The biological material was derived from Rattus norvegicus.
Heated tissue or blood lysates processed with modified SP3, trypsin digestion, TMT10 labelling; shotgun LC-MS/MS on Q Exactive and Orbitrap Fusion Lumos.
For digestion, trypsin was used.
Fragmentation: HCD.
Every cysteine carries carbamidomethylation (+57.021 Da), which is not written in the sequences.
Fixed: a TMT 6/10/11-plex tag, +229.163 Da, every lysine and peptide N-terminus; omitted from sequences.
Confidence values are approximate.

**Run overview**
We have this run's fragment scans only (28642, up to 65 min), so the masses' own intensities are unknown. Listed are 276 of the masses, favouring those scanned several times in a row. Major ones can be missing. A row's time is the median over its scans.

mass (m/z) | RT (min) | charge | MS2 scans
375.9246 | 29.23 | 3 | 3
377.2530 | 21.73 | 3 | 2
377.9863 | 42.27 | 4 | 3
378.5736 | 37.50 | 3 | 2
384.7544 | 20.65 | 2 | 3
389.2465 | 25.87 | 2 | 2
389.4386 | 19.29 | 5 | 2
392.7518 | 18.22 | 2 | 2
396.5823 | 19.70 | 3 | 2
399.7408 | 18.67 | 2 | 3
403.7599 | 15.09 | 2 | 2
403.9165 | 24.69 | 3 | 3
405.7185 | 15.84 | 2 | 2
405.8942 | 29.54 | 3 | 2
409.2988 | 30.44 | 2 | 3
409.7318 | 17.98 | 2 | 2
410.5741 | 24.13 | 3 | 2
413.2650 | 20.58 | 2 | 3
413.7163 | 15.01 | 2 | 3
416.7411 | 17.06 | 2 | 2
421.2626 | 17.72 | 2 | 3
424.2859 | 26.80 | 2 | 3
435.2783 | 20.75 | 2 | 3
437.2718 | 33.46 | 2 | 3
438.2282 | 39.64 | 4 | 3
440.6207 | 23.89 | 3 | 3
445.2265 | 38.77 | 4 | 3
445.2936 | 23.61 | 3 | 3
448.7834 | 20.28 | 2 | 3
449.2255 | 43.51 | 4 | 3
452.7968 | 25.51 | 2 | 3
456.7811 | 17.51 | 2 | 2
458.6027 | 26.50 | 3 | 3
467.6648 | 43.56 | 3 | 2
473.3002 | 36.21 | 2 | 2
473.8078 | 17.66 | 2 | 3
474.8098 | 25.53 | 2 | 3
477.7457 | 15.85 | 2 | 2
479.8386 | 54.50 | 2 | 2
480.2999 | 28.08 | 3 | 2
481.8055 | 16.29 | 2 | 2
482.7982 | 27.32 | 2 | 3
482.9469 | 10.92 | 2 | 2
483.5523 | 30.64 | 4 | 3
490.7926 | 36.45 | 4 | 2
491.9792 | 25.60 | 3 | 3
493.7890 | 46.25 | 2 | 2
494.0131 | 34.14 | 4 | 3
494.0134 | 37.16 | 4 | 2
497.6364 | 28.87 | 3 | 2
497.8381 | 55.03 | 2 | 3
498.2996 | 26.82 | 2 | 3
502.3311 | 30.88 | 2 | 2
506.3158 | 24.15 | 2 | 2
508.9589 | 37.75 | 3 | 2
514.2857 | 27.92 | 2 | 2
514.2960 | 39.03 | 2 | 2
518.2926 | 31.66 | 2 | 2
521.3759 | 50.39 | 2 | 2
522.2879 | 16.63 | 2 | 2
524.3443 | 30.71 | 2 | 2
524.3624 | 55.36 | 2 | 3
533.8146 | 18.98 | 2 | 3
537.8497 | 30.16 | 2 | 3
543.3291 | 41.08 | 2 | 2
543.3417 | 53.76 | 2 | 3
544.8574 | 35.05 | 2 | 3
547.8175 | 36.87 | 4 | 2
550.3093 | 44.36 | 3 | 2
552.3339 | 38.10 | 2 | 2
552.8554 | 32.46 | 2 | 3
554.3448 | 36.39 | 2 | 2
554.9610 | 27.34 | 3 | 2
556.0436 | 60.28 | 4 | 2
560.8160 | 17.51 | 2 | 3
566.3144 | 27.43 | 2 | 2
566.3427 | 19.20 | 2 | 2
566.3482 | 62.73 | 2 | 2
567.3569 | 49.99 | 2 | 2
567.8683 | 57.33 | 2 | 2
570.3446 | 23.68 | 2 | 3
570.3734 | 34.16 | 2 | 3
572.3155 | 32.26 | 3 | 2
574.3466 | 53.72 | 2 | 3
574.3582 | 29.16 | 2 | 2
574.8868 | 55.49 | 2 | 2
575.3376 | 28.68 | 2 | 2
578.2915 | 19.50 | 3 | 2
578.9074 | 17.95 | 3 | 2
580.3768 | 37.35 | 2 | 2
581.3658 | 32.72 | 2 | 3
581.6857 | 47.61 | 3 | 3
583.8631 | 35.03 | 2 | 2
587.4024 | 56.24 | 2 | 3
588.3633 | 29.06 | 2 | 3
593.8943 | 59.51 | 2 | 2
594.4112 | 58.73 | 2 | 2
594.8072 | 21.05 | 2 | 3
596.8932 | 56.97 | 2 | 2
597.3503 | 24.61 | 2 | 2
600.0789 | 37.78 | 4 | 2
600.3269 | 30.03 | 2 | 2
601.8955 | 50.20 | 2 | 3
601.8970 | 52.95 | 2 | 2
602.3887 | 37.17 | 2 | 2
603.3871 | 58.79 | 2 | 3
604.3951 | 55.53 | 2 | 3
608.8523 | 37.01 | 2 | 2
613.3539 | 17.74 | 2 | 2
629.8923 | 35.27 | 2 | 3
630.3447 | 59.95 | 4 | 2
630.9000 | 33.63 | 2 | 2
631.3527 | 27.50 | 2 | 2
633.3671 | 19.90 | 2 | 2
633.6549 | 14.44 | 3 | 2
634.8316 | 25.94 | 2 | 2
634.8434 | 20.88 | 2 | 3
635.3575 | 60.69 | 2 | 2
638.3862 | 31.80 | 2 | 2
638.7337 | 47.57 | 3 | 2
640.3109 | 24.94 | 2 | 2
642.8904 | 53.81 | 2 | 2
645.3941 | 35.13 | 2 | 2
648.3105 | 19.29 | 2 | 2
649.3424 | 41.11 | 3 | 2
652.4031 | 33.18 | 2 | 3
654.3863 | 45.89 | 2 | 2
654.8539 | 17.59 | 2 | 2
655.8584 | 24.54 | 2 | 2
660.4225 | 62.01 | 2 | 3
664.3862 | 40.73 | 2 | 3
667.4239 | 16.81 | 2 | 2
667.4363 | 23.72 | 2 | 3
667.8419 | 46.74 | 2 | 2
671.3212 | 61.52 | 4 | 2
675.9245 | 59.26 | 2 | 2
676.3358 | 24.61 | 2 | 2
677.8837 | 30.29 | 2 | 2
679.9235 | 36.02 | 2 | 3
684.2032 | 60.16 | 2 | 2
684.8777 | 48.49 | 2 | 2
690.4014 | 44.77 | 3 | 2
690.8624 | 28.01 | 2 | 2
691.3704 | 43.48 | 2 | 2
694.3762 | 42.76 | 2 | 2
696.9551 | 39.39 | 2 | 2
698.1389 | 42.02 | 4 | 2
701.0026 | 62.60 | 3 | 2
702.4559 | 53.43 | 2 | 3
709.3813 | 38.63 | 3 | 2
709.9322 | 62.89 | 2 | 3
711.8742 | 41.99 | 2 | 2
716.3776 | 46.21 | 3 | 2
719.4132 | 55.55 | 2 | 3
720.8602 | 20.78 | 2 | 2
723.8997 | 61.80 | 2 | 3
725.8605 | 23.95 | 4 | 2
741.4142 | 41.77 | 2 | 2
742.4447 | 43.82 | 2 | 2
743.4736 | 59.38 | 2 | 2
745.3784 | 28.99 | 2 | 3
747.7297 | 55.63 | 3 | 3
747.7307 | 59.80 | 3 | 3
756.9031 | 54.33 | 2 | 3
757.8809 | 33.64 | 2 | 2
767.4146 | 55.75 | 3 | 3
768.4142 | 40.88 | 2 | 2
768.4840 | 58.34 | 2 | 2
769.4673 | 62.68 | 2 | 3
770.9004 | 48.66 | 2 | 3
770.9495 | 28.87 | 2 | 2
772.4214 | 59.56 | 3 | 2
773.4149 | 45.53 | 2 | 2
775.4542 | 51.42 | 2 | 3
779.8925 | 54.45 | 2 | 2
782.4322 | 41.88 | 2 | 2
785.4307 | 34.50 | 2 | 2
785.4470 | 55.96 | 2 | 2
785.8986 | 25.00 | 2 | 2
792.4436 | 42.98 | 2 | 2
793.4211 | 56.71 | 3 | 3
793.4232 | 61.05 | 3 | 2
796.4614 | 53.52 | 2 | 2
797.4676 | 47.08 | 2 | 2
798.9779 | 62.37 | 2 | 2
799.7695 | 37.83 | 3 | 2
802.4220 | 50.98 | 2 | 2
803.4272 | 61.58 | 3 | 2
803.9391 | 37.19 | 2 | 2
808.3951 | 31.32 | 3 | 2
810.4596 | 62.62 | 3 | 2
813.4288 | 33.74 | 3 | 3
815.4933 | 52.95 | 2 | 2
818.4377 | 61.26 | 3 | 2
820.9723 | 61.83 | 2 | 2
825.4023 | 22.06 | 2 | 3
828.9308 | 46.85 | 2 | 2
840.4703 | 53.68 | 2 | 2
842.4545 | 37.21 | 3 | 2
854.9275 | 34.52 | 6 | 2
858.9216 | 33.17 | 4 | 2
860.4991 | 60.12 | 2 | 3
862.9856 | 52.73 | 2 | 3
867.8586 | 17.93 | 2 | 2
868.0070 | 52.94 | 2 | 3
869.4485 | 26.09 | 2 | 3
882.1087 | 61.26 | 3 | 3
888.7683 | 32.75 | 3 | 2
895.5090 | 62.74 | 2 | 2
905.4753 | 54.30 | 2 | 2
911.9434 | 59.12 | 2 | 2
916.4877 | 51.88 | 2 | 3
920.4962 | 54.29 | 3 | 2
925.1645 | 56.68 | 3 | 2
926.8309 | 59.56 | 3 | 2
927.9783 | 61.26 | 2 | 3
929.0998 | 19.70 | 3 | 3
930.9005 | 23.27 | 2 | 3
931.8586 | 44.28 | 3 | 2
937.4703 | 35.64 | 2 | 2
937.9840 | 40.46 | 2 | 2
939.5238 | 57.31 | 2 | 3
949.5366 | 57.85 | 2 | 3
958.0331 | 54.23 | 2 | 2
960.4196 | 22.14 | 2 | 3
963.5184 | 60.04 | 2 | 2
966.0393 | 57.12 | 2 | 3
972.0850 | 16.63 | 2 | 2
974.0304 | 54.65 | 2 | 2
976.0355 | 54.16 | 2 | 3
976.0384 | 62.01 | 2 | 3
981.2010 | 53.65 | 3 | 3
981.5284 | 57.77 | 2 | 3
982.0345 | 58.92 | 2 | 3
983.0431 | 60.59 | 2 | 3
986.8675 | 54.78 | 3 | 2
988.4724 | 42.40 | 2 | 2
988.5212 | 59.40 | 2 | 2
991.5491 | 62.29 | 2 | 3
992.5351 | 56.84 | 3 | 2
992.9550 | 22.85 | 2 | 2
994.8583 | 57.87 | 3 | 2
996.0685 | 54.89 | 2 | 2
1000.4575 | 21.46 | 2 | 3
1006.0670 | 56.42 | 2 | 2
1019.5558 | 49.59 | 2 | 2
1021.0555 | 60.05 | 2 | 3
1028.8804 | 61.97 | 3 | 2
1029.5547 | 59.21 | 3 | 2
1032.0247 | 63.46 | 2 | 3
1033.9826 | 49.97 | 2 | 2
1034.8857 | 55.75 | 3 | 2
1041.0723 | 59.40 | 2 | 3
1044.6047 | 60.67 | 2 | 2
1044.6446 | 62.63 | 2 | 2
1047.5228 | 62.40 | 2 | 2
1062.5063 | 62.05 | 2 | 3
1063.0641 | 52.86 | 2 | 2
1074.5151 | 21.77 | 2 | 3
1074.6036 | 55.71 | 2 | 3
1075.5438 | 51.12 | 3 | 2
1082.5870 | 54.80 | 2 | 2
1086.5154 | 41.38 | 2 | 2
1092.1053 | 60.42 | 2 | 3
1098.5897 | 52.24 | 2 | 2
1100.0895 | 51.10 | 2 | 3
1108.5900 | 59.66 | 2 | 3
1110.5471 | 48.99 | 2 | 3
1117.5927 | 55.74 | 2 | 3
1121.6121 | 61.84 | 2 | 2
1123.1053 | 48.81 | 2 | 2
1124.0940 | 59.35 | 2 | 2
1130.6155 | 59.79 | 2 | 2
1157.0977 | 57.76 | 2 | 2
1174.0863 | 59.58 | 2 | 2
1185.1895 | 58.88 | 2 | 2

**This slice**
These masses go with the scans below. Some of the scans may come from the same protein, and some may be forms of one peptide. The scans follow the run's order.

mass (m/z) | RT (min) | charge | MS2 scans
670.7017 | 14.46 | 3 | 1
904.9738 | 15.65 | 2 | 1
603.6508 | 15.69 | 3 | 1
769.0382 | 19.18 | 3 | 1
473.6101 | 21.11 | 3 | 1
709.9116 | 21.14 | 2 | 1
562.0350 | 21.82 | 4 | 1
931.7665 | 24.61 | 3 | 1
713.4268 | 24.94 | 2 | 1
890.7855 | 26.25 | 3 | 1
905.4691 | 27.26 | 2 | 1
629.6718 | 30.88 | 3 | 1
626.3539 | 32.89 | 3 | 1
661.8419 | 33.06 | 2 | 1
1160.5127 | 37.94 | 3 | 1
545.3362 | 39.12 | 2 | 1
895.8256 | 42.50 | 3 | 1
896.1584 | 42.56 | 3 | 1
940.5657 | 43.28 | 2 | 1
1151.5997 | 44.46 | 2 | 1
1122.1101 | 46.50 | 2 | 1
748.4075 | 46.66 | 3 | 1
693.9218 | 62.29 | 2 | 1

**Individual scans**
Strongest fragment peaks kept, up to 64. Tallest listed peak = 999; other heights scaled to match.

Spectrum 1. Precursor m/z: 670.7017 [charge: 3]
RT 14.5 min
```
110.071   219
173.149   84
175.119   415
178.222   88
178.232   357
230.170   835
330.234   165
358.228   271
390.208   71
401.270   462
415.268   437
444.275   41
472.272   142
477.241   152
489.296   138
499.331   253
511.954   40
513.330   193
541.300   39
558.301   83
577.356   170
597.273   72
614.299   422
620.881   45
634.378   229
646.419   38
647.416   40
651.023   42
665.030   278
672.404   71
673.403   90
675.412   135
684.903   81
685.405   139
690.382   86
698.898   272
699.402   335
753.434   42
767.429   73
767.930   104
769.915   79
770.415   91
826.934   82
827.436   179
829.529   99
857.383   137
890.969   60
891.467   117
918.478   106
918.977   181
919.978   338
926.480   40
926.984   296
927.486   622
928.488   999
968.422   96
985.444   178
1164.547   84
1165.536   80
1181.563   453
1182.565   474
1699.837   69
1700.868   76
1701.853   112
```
Marked peaks:
- y1 +R, 175.119
- y3 +SQ, 390.208
- y4 +S, 477.241
- y5 +H, 614.299
- y7 +NE, 857.383
- y8 +Q, 985.444
- y10 +PV, 1181.563
- y11^2+ +K, 769.915
- y12^2+ +N, 826.934
- b1 +Q, 358.228
- b2 +N, 472.272
- b3 +K, 829.529
- b3^2+, 415.268
- b5^2+ +PV, 513.330
- b6^2+ +Q, 577.356
- b7^2+ +N, 634.378
- b8^2+ +E, 698.898
- b9^2+ +H, 767.429
- y5-NH3, 597.273
- y8-NH3, 968.422
- y10-NH3, 1164.547
- b8-NH3^2+, 690.382
- a1, 330.234
- a2, 444.275
- parent-NH3^3+, 665.030
- imm(H), 110.071
- intact tag, 230.170
- b8^2+ isotope, 699.402
- b9^2+ isotope, 767.930
- y11^2+ isotope, 770.415
- y10 isotope, 1182.565
Suggested sequence: QNKPVQNEHSSQR (near certain)
Protein: Cordon-bleu WH2 repeat protein-like 1 (Cobll1, A0ABK0LX00)

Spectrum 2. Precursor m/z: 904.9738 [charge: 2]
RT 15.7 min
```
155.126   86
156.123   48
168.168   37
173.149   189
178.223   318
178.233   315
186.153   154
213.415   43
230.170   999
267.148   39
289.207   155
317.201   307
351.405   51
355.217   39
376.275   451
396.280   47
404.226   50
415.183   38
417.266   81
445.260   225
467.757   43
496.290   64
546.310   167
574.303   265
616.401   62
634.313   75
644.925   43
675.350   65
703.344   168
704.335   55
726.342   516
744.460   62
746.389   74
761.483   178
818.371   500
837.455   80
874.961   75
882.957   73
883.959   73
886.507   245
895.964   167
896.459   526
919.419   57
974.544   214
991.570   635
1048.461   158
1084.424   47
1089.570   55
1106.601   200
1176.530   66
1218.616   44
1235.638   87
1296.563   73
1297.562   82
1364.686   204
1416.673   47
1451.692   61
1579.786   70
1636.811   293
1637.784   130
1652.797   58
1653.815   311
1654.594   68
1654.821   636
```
Marked peaks:
- y1 +K, 376.275
- y4 +QTR, 761.483
- y6 +TE, 991.570
- y6^2+, 496.290
- y7 +D, 1106.601
- y8 +E, 1235.638
- y9 +E, 1364.686
- b1 +S, 317.201
- b2 +Q, 445.260
- b3 +E, 574.303
- b4 +E, 703.344
- b5 +D, 818.371
- b6 +T, 919.419
- b7 +E, 1048.461
- b8 +Q, 1176.530
- y3-NH3, 616.401
- y4-NH3, 744.460
- y6-NH3, 974.544
- y7-NH3, 1089.570
- y8-NH3, 1218.616
- a1, 289.207
- a2, 417.266
- a3, 546.310
- a4, 675.350
- parent-H2O^2+, 895.964
- parent-NH3^2+, 896.459
- intact tag, 230.170
Suggested sequence: SQEEDTEQTRK (near certain)
Protein: DNA replication licensing factor MCM3 (Mcm3, D3ZFP4)

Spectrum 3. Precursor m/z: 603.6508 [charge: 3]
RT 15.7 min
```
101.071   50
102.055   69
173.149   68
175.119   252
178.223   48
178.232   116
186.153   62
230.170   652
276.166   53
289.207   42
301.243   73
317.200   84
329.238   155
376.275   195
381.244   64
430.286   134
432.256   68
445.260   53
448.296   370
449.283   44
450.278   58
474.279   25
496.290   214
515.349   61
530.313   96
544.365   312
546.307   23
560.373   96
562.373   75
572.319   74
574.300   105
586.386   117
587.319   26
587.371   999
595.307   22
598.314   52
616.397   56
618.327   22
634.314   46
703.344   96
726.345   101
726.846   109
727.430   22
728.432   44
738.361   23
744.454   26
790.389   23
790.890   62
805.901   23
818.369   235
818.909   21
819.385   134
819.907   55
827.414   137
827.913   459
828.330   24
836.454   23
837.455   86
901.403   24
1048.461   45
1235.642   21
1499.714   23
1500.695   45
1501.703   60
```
The same neutral mass as scan 2, in a different charge state and at about the same time. Shared peaks include scan 2's b2, b3, b4, b5, b7, y1, y6^2+ and y8.
Marked peaks:
- y1 +K, 376.275
- y4^2+ +QTR, 381.244
- y6^2+ +TE, 496.290
- y8 +ED, 1235.642
- y8^2+, 618.327
- b1 +S, 317.200
- b2 +Q, 445.260
- b3 +E, 574.300
- b4 +E, 703.344
- b5 +D, 818.369
- b7 +TE, 1048.461
- y2-NH3, 515.349
- y3-NH3, 616.397
- y4-NH3, 744.454
- y10-NH3^2+, 738.361
- b6-H2O, 901.403
- a1, 289.207
- a3, 546.307
- imm(Q), 101.071
- imm(E), 102.055
- intact tag, 230.170
Suggested sequence: SQEEDTEQTRK (near certain)
Protein: DNA replication licensing factor MCM3 (Mcm3, D3ZFP4)

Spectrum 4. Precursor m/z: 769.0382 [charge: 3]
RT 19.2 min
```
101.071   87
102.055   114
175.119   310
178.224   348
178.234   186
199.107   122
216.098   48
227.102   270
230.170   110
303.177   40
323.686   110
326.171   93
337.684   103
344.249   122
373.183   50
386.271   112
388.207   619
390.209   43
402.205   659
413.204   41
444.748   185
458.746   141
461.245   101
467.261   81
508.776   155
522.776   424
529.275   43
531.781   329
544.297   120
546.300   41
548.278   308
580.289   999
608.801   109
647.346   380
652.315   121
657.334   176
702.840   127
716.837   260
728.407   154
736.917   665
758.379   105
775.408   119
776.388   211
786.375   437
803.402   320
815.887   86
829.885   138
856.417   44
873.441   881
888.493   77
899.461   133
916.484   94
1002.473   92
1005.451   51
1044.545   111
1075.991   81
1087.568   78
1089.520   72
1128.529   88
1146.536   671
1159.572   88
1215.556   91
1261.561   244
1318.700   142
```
Marked peaks:
- y1 +R, 175.119
- y2 +Q, 303.177
- y3 +S, 390.209
- y4 +A, 461.245
- y5 +S, 548.278
- y6 +V, 647.346
- y7 +E, 776.388
- y8 +P, 873.441
- y10 +SE, 1089.520
- y11 +G, 1146.536
- y12 +N[Deamidated], 1261.561
- b1 +R, 386.271
- b2 +C, 546.300
- b3^2+ +Q, 337.684
- b4 +E, 803.402
- b4^2+, 402.205
- b5 +I, 916.484
- b5^2+, 458.746
- b6 +Q, 1044.545
- b6^2+, 522.776
- b7 +N[Deamidated], 1159.572
- b7^2+, 580.289
- b8^2+ +G, 608.801
- b9^2+ +S, 652.315
- b10^2+ +E, 716.837
- b12^2+ +PE, 829.885
- y3-NH3, 373.183
- y7-H2O, 758.379
- y8-NH3, 856.417
- y11-H2O, 1128.529
- b2-NH3, 529.275
- b3-NH3, 657.334
- b4-NH3, 786.375
- b5-NH3, 899.461
- a4, 775.408
- a5, 888.493
- int(EP-CO), 199.107
- int(SQ), 216.098
- int(EP), 227.102
- int(PEV), 326.171
- int(PEVS), 413.204
- imm(Q), 101.071
- imm(E), 102.055
- intact tag, 230.170
Suggested sequence: RCQEIQN[Deamidated]GSEPEVSASQR (near certain)
Protein: Protein SGT1 homolog (Sugt1, B0BN85)

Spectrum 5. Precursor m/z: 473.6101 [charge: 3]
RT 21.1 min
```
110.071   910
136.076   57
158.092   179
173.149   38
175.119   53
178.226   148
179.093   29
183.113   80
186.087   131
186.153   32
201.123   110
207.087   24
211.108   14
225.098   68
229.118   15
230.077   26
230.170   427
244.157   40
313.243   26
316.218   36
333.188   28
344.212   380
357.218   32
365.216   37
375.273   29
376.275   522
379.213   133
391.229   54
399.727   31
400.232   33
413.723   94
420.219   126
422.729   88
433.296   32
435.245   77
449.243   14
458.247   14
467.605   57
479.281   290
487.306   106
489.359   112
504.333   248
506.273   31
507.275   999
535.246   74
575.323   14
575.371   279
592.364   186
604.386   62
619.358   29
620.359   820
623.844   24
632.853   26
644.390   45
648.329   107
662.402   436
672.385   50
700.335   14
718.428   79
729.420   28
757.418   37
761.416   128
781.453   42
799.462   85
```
Marked peaks:
- y1 +K, 376.275
- y2 +Q, 504.333
- y3 +A, 575.371
- y4 +S, 662.402
- y5 +H, 799.462
- y5^2+, 400.232
- b1 +N, 344.212
- b2 +Y, 507.275
- b3 +I, 620.359
- b4 +H, 757.418
- b4^2+, 379.213
- b5^2+ +S, 422.729
- b6^2+ +A, 458.247
- y2-NH3, 487.306
- y2-NH3^2+, 244.157
- y4-H2O, 644.390
- y5-H2O, 781.453
- y5-H2O^2+, 391.229
- b5-H2O^2+, 413.723
- b6-H2O^2+, 449.243
- a1, 316.218
- a2, 479.281
- a3, 592.364
- a4, 729.420
- parent-H2O^3+, 467.605
- int(HS-H2O), 207.087
- int(HS), 225.098
- imm(H), 110.071
- imm(Y), 136.076
- intact tag, 230.170
Suggested sequence: NYIHSAQK (near certain)
Protein: Ubiquitin carboxyl-terminal hydrolase 8 (Usp8, D3ZN39)

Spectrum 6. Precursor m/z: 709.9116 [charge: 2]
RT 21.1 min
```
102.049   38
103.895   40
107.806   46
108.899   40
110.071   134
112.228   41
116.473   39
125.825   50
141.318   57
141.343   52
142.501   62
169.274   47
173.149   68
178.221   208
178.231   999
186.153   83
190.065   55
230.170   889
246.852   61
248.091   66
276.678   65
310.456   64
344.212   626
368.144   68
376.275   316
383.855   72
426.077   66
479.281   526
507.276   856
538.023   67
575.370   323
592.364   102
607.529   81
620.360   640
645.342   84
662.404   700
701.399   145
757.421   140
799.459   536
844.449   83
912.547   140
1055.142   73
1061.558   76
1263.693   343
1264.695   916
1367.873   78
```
The same neutral mass as scan 5, at another charge and at about the same time. Recurring here: that scan's b1, b2, b3, b4, y1, y3, y4 and y5.
Marked peaks:
- y1 +K, 376.275
- y3 +AQ, 575.370
- y4 +S, 662.404
- y5 +H, 799.459
- y6 +I, 912.547
- b1 +N, 344.212
- b2 +Y, 507.276
- b3 +I, 620.360
- b4 +H, 757.421
- b5 +S, 844.449
- a2, 479.281
- a3, 592.364
- parent-NH3^2+, 701.399
- imm(H), 110.071
- intact tag, 230.170
Suggested sequence: NYIHSAQK (near certain)
Protein: Ubiquitin carboxyl-terminal hydrolase 8 (Usp8, D3ZN39)

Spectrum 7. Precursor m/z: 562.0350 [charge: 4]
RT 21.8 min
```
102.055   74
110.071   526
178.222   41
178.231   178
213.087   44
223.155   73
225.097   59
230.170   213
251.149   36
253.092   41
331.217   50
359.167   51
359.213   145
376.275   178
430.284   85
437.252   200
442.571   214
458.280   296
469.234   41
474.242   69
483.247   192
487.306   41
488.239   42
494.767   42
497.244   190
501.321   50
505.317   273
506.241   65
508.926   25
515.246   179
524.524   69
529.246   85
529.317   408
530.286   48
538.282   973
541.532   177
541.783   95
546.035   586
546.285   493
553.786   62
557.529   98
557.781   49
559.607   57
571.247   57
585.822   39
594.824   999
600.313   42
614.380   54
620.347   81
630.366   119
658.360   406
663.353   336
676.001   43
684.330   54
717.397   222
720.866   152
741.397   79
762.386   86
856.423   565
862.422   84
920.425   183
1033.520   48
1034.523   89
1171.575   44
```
Marked peaks:
- y1 +K, 376.275
- y2 +E, 505.317
- y3 +D, 620.347
- y4 +P, 717.397
- y5^2+ +R, 437.252
- y6^2+ +D, 494.767
- y7^2+ +S, 538.282
- y8^2+ +I, 594.824
- y9^2+ +H, 663.353
- y9^3+, 442.571
- y10^2+ +D, 720.866
- b1 +E, 359.213
- b2 +V, 458.280
- b3 +A, 529.317
- b4 +E, 658.360
- b6 +M[Oxidation]D, 920.425
- b7^2+ +H, 529.246
- y2-H2O, 487.306
- y8-H2O^2+, 585.822
- b5-CH4SO, 741.397
- b6-CH4SO, 856.423
- a1, 331.217
- a2, 430.284
- a3, 501.321
- a4, 630.366
- parent-CH4SO^4+, 546.035
- parent-H2O^4+, 557.529
- parent-NH3^4+, 557.781
- int(PD), 213.087
- int(HI-CO), 223.155
- int(DH-CO), 225.097
- int(HI), 251.149
- int(DH), 253.092
- int(SDR), 359.167
- imm(E), 102.055
- imm(H), 110.071
- intact tag, 230.170
- parent-CH4SO^4+ isotope, 546.285
Suggested sequence: EVAEM[Oxidation]DHISDRPDEK (near certain)
Protein: Single-pass membrane protein with coiled-coil domains 2 (Smco2, A0ABK0LJL6)

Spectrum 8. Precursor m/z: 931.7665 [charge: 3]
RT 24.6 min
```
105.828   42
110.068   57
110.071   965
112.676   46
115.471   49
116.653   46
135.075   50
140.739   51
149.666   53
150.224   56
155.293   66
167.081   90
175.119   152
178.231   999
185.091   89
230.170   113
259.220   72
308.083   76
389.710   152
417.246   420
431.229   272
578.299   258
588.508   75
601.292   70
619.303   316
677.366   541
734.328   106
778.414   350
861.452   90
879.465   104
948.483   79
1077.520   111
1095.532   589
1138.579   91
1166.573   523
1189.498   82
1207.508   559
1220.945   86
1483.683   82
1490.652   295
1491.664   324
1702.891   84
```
Marked peaks:
- y1 +R, 175.119
- y3 +LE, 417.246
- y5 +SD, 619.303
- y6 +D, 734.328
- y11, 1207.508
- y14 +PSV, 1490.652
- b4, 578.299
- b5 +V, 677.366
- b6 +T, 778.414
- b7 +T, 879.465
- b9 +SE, 1095.532
- b10 +A, 1166.573
- y5-H2O, 601.292
- y11-H2O, 1189.498
- b7-H2O, 861.452
- b8-H2O, 948.483
- b9-H2O, 1077.520
- a10, 1138.579
- int(PS-H2O), 167.081
- int(PS), 185.091
- imm(H), 110.071
- intact tag, 230.170
- y14 isotope, 1491.664
Suggested sequence: SSSSVTTSEAHPSVPSSSDDSDLER (near certain)
Protein: Vasodilator-stimulated phosphoprotein (Vasp, F7EWC1)

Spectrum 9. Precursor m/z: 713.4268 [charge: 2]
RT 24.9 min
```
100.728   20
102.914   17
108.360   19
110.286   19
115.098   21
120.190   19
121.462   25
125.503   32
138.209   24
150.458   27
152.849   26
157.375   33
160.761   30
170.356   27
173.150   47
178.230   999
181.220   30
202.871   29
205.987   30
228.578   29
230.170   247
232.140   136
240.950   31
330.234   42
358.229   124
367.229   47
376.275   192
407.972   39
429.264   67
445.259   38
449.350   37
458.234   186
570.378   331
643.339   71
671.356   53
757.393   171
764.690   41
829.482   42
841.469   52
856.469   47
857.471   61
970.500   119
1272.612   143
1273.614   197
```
Marked peaks:
- y1 +K, 376.275
- y3 +PP, 570.378
- b1 +Q, 358.229
- b2 +A, 429.264
- b6, 757.393
- b7 +V, 856.469
- a1, 330.234
- intact tag, 230.170
Suggested sequence: QAPSSGVPPK (toss-up)
Protein: DNA polymerase delta catalytic subunit (Pold1, O54747), if the peptide is right
Likely also present: SAGPELGEPEGR (2+), giving y2 232.140, b3 445.259, y4 458.234, b5 671.356, b8 970.500

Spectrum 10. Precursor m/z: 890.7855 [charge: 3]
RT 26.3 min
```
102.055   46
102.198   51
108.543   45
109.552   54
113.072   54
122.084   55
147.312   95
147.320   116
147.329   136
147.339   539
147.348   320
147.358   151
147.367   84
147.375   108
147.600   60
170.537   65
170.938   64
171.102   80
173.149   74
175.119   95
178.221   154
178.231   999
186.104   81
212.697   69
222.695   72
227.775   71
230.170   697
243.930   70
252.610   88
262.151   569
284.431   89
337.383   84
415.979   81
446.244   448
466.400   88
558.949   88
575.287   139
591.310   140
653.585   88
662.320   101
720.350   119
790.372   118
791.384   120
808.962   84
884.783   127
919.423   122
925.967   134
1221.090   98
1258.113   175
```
Marked peaks:
- y1 +R, 175.119
- y2 +S, 262.151
- y5 +LSE, 591.310
- y6 +E, 720.350
- b2 +TD, 446.244
- b3 +E, 575.287
- b4 +S, 662.320
- b5 +Q, 790.372
- b6 +E, 919.423
- imm(E), 102.055
- intact tag, 230.170
Suggested sequence: TDESQETQESQKVELSESR via the M+2 peak (near certain)
Protein: DNA replication licensing factor MCM3 (Mcm3, D3ZFP4)

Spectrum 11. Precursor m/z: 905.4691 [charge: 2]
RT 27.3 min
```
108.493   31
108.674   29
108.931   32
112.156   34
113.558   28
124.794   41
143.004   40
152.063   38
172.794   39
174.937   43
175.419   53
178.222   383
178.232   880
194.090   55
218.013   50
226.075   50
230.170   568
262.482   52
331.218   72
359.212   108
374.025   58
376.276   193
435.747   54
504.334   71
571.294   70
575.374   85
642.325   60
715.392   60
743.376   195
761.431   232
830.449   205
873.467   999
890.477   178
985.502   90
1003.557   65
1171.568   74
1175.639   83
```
Marked peaks:
- y1 +K, 376.276
- y2 +Q, 504.334
- y3 +A, 575.374
- y5 +GE, 761.431
- y6 +E, 890.477
- y7 +I, 1003.557
- y9 +AT, 1175.639
- b1 +E, 359.212
- b3-CH4SO, 571.294
- b4-CH4SO, 642.325
- b5-CH4SO, 743.376
- b7-CH4SO, 985.502
- b9-CH4SO, 1171.568
- a1, 331.218
- parent-CH4SO^2+, 873.467
- intact tag, 230.170
Suggested sequence: EM[Oxidation]EATIEGEAQK (near certain)
Protein: Cordon-bleu WH2 repeat protein-like 1 (Cobll1, A0ABK0LX00)

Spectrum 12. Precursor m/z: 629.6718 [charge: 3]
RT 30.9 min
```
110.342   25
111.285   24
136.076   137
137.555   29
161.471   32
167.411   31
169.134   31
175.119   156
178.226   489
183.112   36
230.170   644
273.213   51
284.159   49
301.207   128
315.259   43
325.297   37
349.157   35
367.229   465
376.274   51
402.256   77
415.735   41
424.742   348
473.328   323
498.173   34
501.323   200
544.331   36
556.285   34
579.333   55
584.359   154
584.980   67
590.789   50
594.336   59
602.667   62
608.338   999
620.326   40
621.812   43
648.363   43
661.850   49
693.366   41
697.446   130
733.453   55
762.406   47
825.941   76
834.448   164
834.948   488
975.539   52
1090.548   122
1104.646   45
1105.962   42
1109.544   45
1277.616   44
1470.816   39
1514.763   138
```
Marked peaks:
- y1 +R, 175.119
- y4 +SNK, 733.453
- y4^2+, 367.229
- y5^2+ +D, 424.742
- y8^2+ +LYD, 620.326
- b1 +A, 301.207
- b2 +T, 402.256
- b3 +V, 501.323
- b4 +M[Oxidation], 648.363
- y5-H2O^2+, 415.735
- y7-NH3, 1109.544
- b4-CH4SO, 584.359
- b5-CH4SO, 697.446
- b7-CH4SO, 975.539
- a1, 273.213
- a3, 473.328
- parent-CH4SO^3+, 608.338
- imm(Y), 136.076
- intact tag, 230.170
Suggested sequence: ATVM[Oxidation]LYDDSNKR (near certain)
Protein: Vasodilator-stimulated phosphoprotein (Vasp, F7EWC1)

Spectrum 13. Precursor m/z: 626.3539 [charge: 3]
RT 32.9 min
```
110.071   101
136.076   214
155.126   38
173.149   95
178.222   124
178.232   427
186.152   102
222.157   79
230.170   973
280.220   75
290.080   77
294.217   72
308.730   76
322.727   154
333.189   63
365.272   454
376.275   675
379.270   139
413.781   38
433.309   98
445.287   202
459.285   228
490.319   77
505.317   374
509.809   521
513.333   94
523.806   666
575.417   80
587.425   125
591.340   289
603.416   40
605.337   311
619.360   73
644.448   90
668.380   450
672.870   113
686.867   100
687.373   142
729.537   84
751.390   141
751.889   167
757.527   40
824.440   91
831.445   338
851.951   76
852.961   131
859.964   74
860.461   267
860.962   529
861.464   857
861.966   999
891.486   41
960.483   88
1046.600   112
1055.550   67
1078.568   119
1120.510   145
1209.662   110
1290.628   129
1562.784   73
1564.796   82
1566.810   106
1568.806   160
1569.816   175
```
Marked peaks:
- y1 +K, 376.275
- y2 +E, 505.317
- y3 +Y, 668.380
- y4 +Y, 831.445
- y5 +E, 960.483
- y6 +C, 1120.510
- y8 +GI, 1290.628
- b1 +K, 587.425
- b1^2+, 294.217
- b2 +G, 644.448
- b2^2+, 322.727
- b3 +I, 757.527
- b3^2+, 379.270
- b4^2+ +C, 459.285
- b5 +E, 1046.600
- b5^2+, 523.806
- b6 +Y, 1209.662
- b6^2+, 605.337
- b7^2+ +Y, 686.867
- b8^2+ +E, 751.390
- a3, 729.537
- imm(Y), 136.076
- intact tag, 230.170
- b7^2+ isotope, 687.373
- b8^2+ isotope, 751.889
Suggested sequence: KGICEYYEK (near certain)
Protein: Protein SGT1 homolog (Sugt1, B0BN85)

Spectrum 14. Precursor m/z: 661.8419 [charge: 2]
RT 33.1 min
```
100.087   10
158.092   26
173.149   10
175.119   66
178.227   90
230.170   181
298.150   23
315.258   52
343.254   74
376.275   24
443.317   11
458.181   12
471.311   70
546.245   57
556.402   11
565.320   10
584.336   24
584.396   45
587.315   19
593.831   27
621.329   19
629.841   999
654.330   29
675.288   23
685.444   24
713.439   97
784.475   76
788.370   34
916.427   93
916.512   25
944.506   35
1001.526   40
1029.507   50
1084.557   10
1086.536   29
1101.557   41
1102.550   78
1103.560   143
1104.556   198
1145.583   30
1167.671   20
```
Marked peaks:
- y1 +R, 175.119
- b1 +L, 343.254
- b2 +Q, 471.311
- b3 +L, 584.396
- b4 +E, 713.439
- b5 +A, 784.475
- b6 +C, 944.506
- b7 +G, 1001.526
- y1-NH3, 158.092
- y5-CH4SO, 546.245
- y6-CH4SO, 675.288
- y7-CH4SO, 788.370
- y8-CH4SO, 916.427
- b8-CH4SO, 1084.557
- a1, 315.258
- a2, 443.317
- a3, 556.402
- a4, 685.444
- a6, 916.512
- parent-CH4SO^2+, 629.841
- intact tag, 230.170
Suggested sequence: LQLEACGM[Oxidation]R (near certain)
Protein: Golgi phosphoprotein 3 (Golph3, Q9ERE4)

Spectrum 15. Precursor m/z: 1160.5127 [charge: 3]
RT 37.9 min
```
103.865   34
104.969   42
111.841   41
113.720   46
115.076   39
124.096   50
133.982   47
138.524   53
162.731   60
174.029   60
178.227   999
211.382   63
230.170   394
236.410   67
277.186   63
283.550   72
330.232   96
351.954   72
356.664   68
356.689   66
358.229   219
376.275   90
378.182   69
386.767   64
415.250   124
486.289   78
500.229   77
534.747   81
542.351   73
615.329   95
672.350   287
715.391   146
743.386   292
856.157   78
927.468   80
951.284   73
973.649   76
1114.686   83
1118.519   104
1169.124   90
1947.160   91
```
Marked peaks:
- y1 +K, 376.275
- b1 +Q, 358.229
- b2 +G, 415.250
- b3 +A, 486.289
- b4 +E, 615.329
- b5 +G, 672.350
- b6 +A, 743.386
- b8 +PS, 927.468
- a1, 330.232
- a6, 715.391
- intact tag, 230.170
Suggested sequence: QGAEGAPSPNYDDDDDERADDSLFM[Oxidation]M[Oxidation]K (very likely)
Protein: E3 ubiquitin-protein ligase CBL (Cbl, A0A8I6G3R2)

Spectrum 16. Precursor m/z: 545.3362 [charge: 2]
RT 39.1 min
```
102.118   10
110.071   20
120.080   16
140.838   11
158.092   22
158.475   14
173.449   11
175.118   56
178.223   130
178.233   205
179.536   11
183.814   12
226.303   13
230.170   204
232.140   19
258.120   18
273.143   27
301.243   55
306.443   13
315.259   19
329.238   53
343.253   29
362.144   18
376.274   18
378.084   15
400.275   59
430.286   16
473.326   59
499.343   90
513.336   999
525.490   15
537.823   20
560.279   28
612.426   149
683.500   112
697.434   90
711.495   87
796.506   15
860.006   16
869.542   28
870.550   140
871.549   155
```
Marked peaks:
- y1 +R, 175.118
- y2 +G, 232.140
- b1 +V, 329.238
- b2 +A, 400.275
- b3 +V, 499.343
- b4 +L, 612.426
- b5 +V, 711.495
- y1-NH3, 158.092
- y3-NH3, 362.144
- y7-CH4SO, 697.434
- a1, 301.243
- a5, 683.500
- parent-CH4SO^2+, 513.336
- intact tag, 230.170
Suggested sequence: VAVLVM[Oxidation]GR (near certain)
Protein: GDH/6PGL endoplasmic bifunctional protein (H6pd, A6IUC4)

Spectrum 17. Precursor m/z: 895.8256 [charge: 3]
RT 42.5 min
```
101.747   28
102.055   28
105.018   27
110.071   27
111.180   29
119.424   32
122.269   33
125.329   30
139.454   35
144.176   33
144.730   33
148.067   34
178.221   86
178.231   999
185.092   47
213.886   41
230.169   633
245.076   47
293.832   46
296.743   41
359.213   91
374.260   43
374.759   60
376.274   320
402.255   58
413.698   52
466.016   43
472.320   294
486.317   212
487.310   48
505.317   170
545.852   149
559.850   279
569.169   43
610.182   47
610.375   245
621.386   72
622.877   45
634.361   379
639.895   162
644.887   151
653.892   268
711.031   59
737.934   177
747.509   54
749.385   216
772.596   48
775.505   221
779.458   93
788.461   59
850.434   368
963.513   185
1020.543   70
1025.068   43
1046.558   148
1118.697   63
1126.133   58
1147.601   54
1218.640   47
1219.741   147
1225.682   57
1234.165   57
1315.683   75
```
Marked peaks:
- y1 +K, 376.274
- y2 +E, 505.317
- y3 +E, 634.361
- y4 +D, 749.385
- y5 +T, 850.434
- y6 +L, 963.513
- b3 +STK, 775.505
- b5^2+ +PV, 486.317
- b6 +F, 1118.697
- b6^2+, 559.850
- b7 +T, 1219.741
- b7^2+, 610.375
- b8^2+ +S, 653.892
- b10^2+ +PA, 737.934
- b11^2+ +T, 788.461
- y2-H2O, 487.310
- y7-CH4SO, 1046.558
- y8-CH4SO, 1147.601
- y9-CH4SO, 1218.640
- y10-CH4SO, 1315.683
- b8-H2O^2+, 644.887
- b11-H2O^2+, 779.458
- a3, 747.509
- int(SP), 185.092
- int(DE), 245.076
- imm(E), 102.055
- intact tag, 230.169
Suggested sequence: STKPVFTSPATM[Oxidation]LTDEEK (near certain)
Protein: Ubiquitin carboxyl-terminal hydrolase 8 (Usp8, D3ZN39)

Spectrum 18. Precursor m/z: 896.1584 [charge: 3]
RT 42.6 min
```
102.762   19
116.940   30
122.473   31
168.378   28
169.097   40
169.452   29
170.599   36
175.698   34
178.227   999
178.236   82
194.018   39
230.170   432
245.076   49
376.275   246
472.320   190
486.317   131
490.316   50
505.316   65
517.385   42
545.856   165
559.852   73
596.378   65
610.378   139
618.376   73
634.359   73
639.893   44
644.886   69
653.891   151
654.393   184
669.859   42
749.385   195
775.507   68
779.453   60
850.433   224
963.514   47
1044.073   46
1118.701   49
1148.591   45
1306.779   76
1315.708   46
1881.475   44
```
Marked peaks:
- y1 +K, 376.275
- y2 +E, 505.316
- y3 +E, 634.359
- y4 +D, 749.385
- y5 +T, 850.433
- y6 +L, 963.514
- b3 +STK, 775.507
- b5^2+ +PV, 486.317
- b6 +F, 1118.701
- b6^2+, 559.852
- b7^2+ +T, 610.378
- b8 +S, 1306.779
- b8^2+, 653.891
- b8-H2O^2+, 644.886
- b11-H2O^2+, 779.453
- intact tag, 230.170
- b8^2+ isotope, 654.393
Suggested sequence: STKPVFTSPATM[Oxidation]LTDEEK via the M+1 peak (very likely); STKPVFTSP[Oxidation]ATMLTDEEK via the M+1 peak (long shot)
The site of the modification is ambiguous.
Protein: Ubiquitin carboxyl-terminal hydrolase 8 (Usp8, D3ZN39)

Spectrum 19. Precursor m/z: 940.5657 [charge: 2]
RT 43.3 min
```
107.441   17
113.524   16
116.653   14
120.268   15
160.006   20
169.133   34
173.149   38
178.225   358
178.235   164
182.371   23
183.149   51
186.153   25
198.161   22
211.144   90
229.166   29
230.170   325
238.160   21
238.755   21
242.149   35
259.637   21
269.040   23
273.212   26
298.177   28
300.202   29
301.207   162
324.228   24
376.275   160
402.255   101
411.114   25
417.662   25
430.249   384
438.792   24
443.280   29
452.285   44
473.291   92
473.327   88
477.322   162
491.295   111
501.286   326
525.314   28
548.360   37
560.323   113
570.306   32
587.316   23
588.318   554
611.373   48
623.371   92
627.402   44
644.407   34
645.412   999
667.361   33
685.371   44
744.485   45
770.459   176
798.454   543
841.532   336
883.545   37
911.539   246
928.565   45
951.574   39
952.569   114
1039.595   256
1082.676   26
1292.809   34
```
Marked peaks:
- y1 +K, 376.275
- y2 +T, 477.322
- y3 +A, 548.360
- y4 +P, 645.412
- y5 +V, 744.485
- y6 +P, 841.532
- y8 +IQ, 1082.676
- y10 +PI, 1292.809
- b1 +A, 301.207
- b2 +E, 430.249
- b3 +A, 501.286
- b4 +S, 588.318
- b5 +P, 685.371
- b6 +I, 798.454
- b7 +I, 911.539
- b8 +Q, 1039.595
- y4-H2O, 627.402
- y7-H2O, 951.574
- y7-NH3, 952.569
- b4-H2O, 570.306
- b5-H2O, 667.361
- a1, 273.212
- a2, 402.255
- a3, 473.291
- a4, 560.323
- a6, 770.459
- a7, 883.545
- int(PI-CO), 183.149
- int(PI), 211.144
- int(IQ), 242.149
- int(SPI), 298.177
- int(PII), 324.228
- int(PIIQ), 452.285
- intact tag, 230.170
Suggested sequence: AEASPIIQPVPATK (near certain)
Protein: Ubiquitin carboxyl-terminal hydrolase 8 (Usp8, D3ZN39)

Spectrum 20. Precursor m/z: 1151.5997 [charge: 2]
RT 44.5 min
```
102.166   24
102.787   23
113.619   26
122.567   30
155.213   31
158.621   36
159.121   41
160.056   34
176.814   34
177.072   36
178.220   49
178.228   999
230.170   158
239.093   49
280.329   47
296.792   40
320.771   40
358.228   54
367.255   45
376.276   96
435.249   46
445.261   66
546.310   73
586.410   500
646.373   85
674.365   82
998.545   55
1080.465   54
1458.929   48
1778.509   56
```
Marked peaks:
- y1 +K, 376.276
- y3 +PL, 586.410
- b1 +Q, 358.228
- b2 +S, 445.261
- b3 +T, 546.310
- b4 +Q, 674.365
- b8-CH4SO, 998.545
- a4, 646.373
- intact tag, 230.170
Suggested sequence: QSTQVM[Oxidation]AASM[Oxidation]SAFDPLK (very likely)
Protein: RCG52996, isoform CRA_a (Tfg, Q6AYR1)

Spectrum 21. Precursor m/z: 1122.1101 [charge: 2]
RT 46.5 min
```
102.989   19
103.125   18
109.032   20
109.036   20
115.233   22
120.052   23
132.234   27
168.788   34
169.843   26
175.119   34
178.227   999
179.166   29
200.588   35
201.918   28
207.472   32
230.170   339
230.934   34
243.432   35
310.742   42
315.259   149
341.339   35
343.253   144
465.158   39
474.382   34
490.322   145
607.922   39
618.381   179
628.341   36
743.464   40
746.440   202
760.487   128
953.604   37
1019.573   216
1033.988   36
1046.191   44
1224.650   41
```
Marked peaks:
- y1 +R, 175.119
- y4 +EVK, 760.487
- y7 +GSD, 1019.573
- b1 +L, 343.253
- b2 +F, 490.322
- b3 +Q, 618.381
- b4 +Q, 746.440
- b8, 1224.650
- y4-NH3, 743.464
- a1, 315.259
- intact tag, 230.170
Suggested sequence: LFQQIYSDGSDEVKR (near certain)
Protein: Protein SGT1 homolog (Sugt1, B0BN85)

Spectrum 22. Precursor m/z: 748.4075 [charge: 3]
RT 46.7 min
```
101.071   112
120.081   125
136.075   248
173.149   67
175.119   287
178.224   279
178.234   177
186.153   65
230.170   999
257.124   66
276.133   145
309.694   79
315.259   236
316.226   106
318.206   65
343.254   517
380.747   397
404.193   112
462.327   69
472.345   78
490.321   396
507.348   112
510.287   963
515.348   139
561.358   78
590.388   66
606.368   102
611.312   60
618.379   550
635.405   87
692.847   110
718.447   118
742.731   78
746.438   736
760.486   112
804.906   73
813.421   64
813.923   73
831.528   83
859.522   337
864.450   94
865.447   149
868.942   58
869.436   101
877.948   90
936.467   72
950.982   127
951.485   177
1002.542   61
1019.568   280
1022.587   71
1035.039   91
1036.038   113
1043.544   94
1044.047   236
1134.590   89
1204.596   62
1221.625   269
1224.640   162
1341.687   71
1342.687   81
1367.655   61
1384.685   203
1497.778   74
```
The same neutral mass as scan 21, in a different charge state and at about the same time. The peaks in common include scan 21's b1, b2, b3, b4, b8, y1, y4 and y7.
Marked peaks:
- y1 +R, 175.119
- y3^2+ +VK, 316.226
- y4 +E, 760.486
- y4^2+, 380.747
- y7 +GSD, 1019.568
- y7^2+, 510.287
- y8 +D, 1134.590
- y9 +S, 1221.625
- y9^2+, 611.312
- y10 +Y, 1384.685
- y10^2+, 692.847
- y11 +I, 1497.778
- y12^2+ +Q, 813.421
- y14^2+ +FQ, 950.982
- b1 +L, 343.254
- b2 +F, 490.321
- b3 +Q, 618.379
- b4 +Q, 746.438
- b5 +I, 859.522
- b6 +Y, 1022.587
- b8 +SD, 1224.640
- y2-NH3, 515.348
- y7-NH3, 1002.542
- y9-NH3, 1204.596
- y10-NH3, 1367.655
- y12-NH3^2+, 804.906
- y13-NH3^2+, 868.942
- a1, 315.259
- a2, 462.327
- a3, 590.388
- a4, 718.447
- a5, 831.528
- parent-NH3^3+, 742.731
- int(QQ), 257.124
- int(FQ), 276.133
- int(FQQ), 404.193
- imm(Q), 101.071
- imm(F), 120.081
- imm(Y), 136.075
- intact tag, 230.170
- y12^2+ isotope, 813.923
- y13-NH3^2+ isotope, 869.436
- y14^2+ isotope, 951.485
Suggested sequence: LFQQIYSDGSDEVKR (near certain)
Protein: Protein SGT1 homolog (Sugt1, B0BN85)

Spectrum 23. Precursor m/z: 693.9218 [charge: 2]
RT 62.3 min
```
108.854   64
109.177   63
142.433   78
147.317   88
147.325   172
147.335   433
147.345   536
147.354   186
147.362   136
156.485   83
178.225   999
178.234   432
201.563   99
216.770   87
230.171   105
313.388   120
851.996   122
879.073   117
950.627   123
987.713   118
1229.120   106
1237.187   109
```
Marked peaks: -
Suggested sequence: unidentified

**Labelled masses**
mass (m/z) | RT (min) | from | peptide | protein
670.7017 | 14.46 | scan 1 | QNKPVQNEHSSQR | Cobll1
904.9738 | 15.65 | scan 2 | SQEEDTEQTRK | Mcm3
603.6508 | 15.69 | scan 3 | SQEEDTEQTRK | Mcm3
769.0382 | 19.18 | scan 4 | RCQEIQN[Deamidated]GSEPEVSASQR | Sugt1
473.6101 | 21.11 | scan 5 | NYIHSAQK | Usp8
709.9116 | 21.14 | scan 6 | NYIHSAQK | Usp8
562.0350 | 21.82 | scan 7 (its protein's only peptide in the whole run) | EVAEM[Oxidation]DHISDRPDEK | Smco2 (rests on one peptide)
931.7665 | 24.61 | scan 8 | SSSSVTTSEAHPSVPSSSDDSDLER | Vasp
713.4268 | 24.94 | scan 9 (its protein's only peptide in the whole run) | QAPSSGVPPK (uncertain) | Pold1, if the peptide is right (rests on one peptide)
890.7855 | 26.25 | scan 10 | TDESQETQESQKVELSESR via the M+2 peak | Mcm3
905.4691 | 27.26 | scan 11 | EM[Oxidation]EATIEGEAQK | Cobll1
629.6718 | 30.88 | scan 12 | ATVM[Oxidation]LYDDSNKR | Vasp
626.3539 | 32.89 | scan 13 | KGICEYYEK | Sugt1
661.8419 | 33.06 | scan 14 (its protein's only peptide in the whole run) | LQLEACGM[Oxidation]R | Golph3 (rests on one peptide)
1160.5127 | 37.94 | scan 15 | QGAEGAPSPNYDDDDDERADDSLFM[Oxidation]M[Oxidation]K | Cbl
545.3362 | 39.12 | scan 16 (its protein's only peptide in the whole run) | VAVLVM[Oxidation]GR | H6pd (rests on one peptide)
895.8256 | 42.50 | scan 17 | STKPVFTSPATM[Oxidation]LTDEEK | Usp8
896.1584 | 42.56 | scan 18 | STKPVFTSPATM[Oxidation]LTDEEK via the M+1 peak (site uncertain) | Usp8
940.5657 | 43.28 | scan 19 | AEASPIIQPVPATK | Usp8
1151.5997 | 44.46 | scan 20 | QSTQVM[Oxidation]AASM[Oxidation]SAFDPLK | Tfg
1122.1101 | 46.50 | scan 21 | LFQQIYSDGSDEVKR | Sugt1
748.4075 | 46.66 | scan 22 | LFQQIYSDGSDEVKR | Sugt1
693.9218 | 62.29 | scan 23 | no label | -

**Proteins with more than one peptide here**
- Scans 1 and 11: 2 peptides of Cordon-bleu WH2 repeat protein-like 1 (Cobll1, A0ABK0LX00). These scans cover residues 611-622 and 1223-1235 of its 1310 residues.
- Scans 2, 3 and 10: 2 peptides of DNA replication licensing factor MCM3 (Mcm3, D3ZFP4). These scans cover residues 681-691 and 730-748 of its 813 residues.
- Scans 4, 13, 21 and 22: 3 peptides of Protein SGT1 homolog (Sugt1, B0BN85). These scans cover residues 85-93, 121-138 and 283-297 of its 336 residues.
- Scans 5, 6, 17, 18 and 19: 3 peptides of Ubiquitin carboxyl-terminal hydrolase 8 (Usp8, D3ZN39). These scans cover residues 35-42, 389-402 and 439-456 of its 1081 residues.
- Scans 8 and 12: 2 peptides of Vasodilator-stimulated phosphoprotein (Vasp, F7EWC1). These scans cover residues 86-97 and 393-417 of its 451 residues.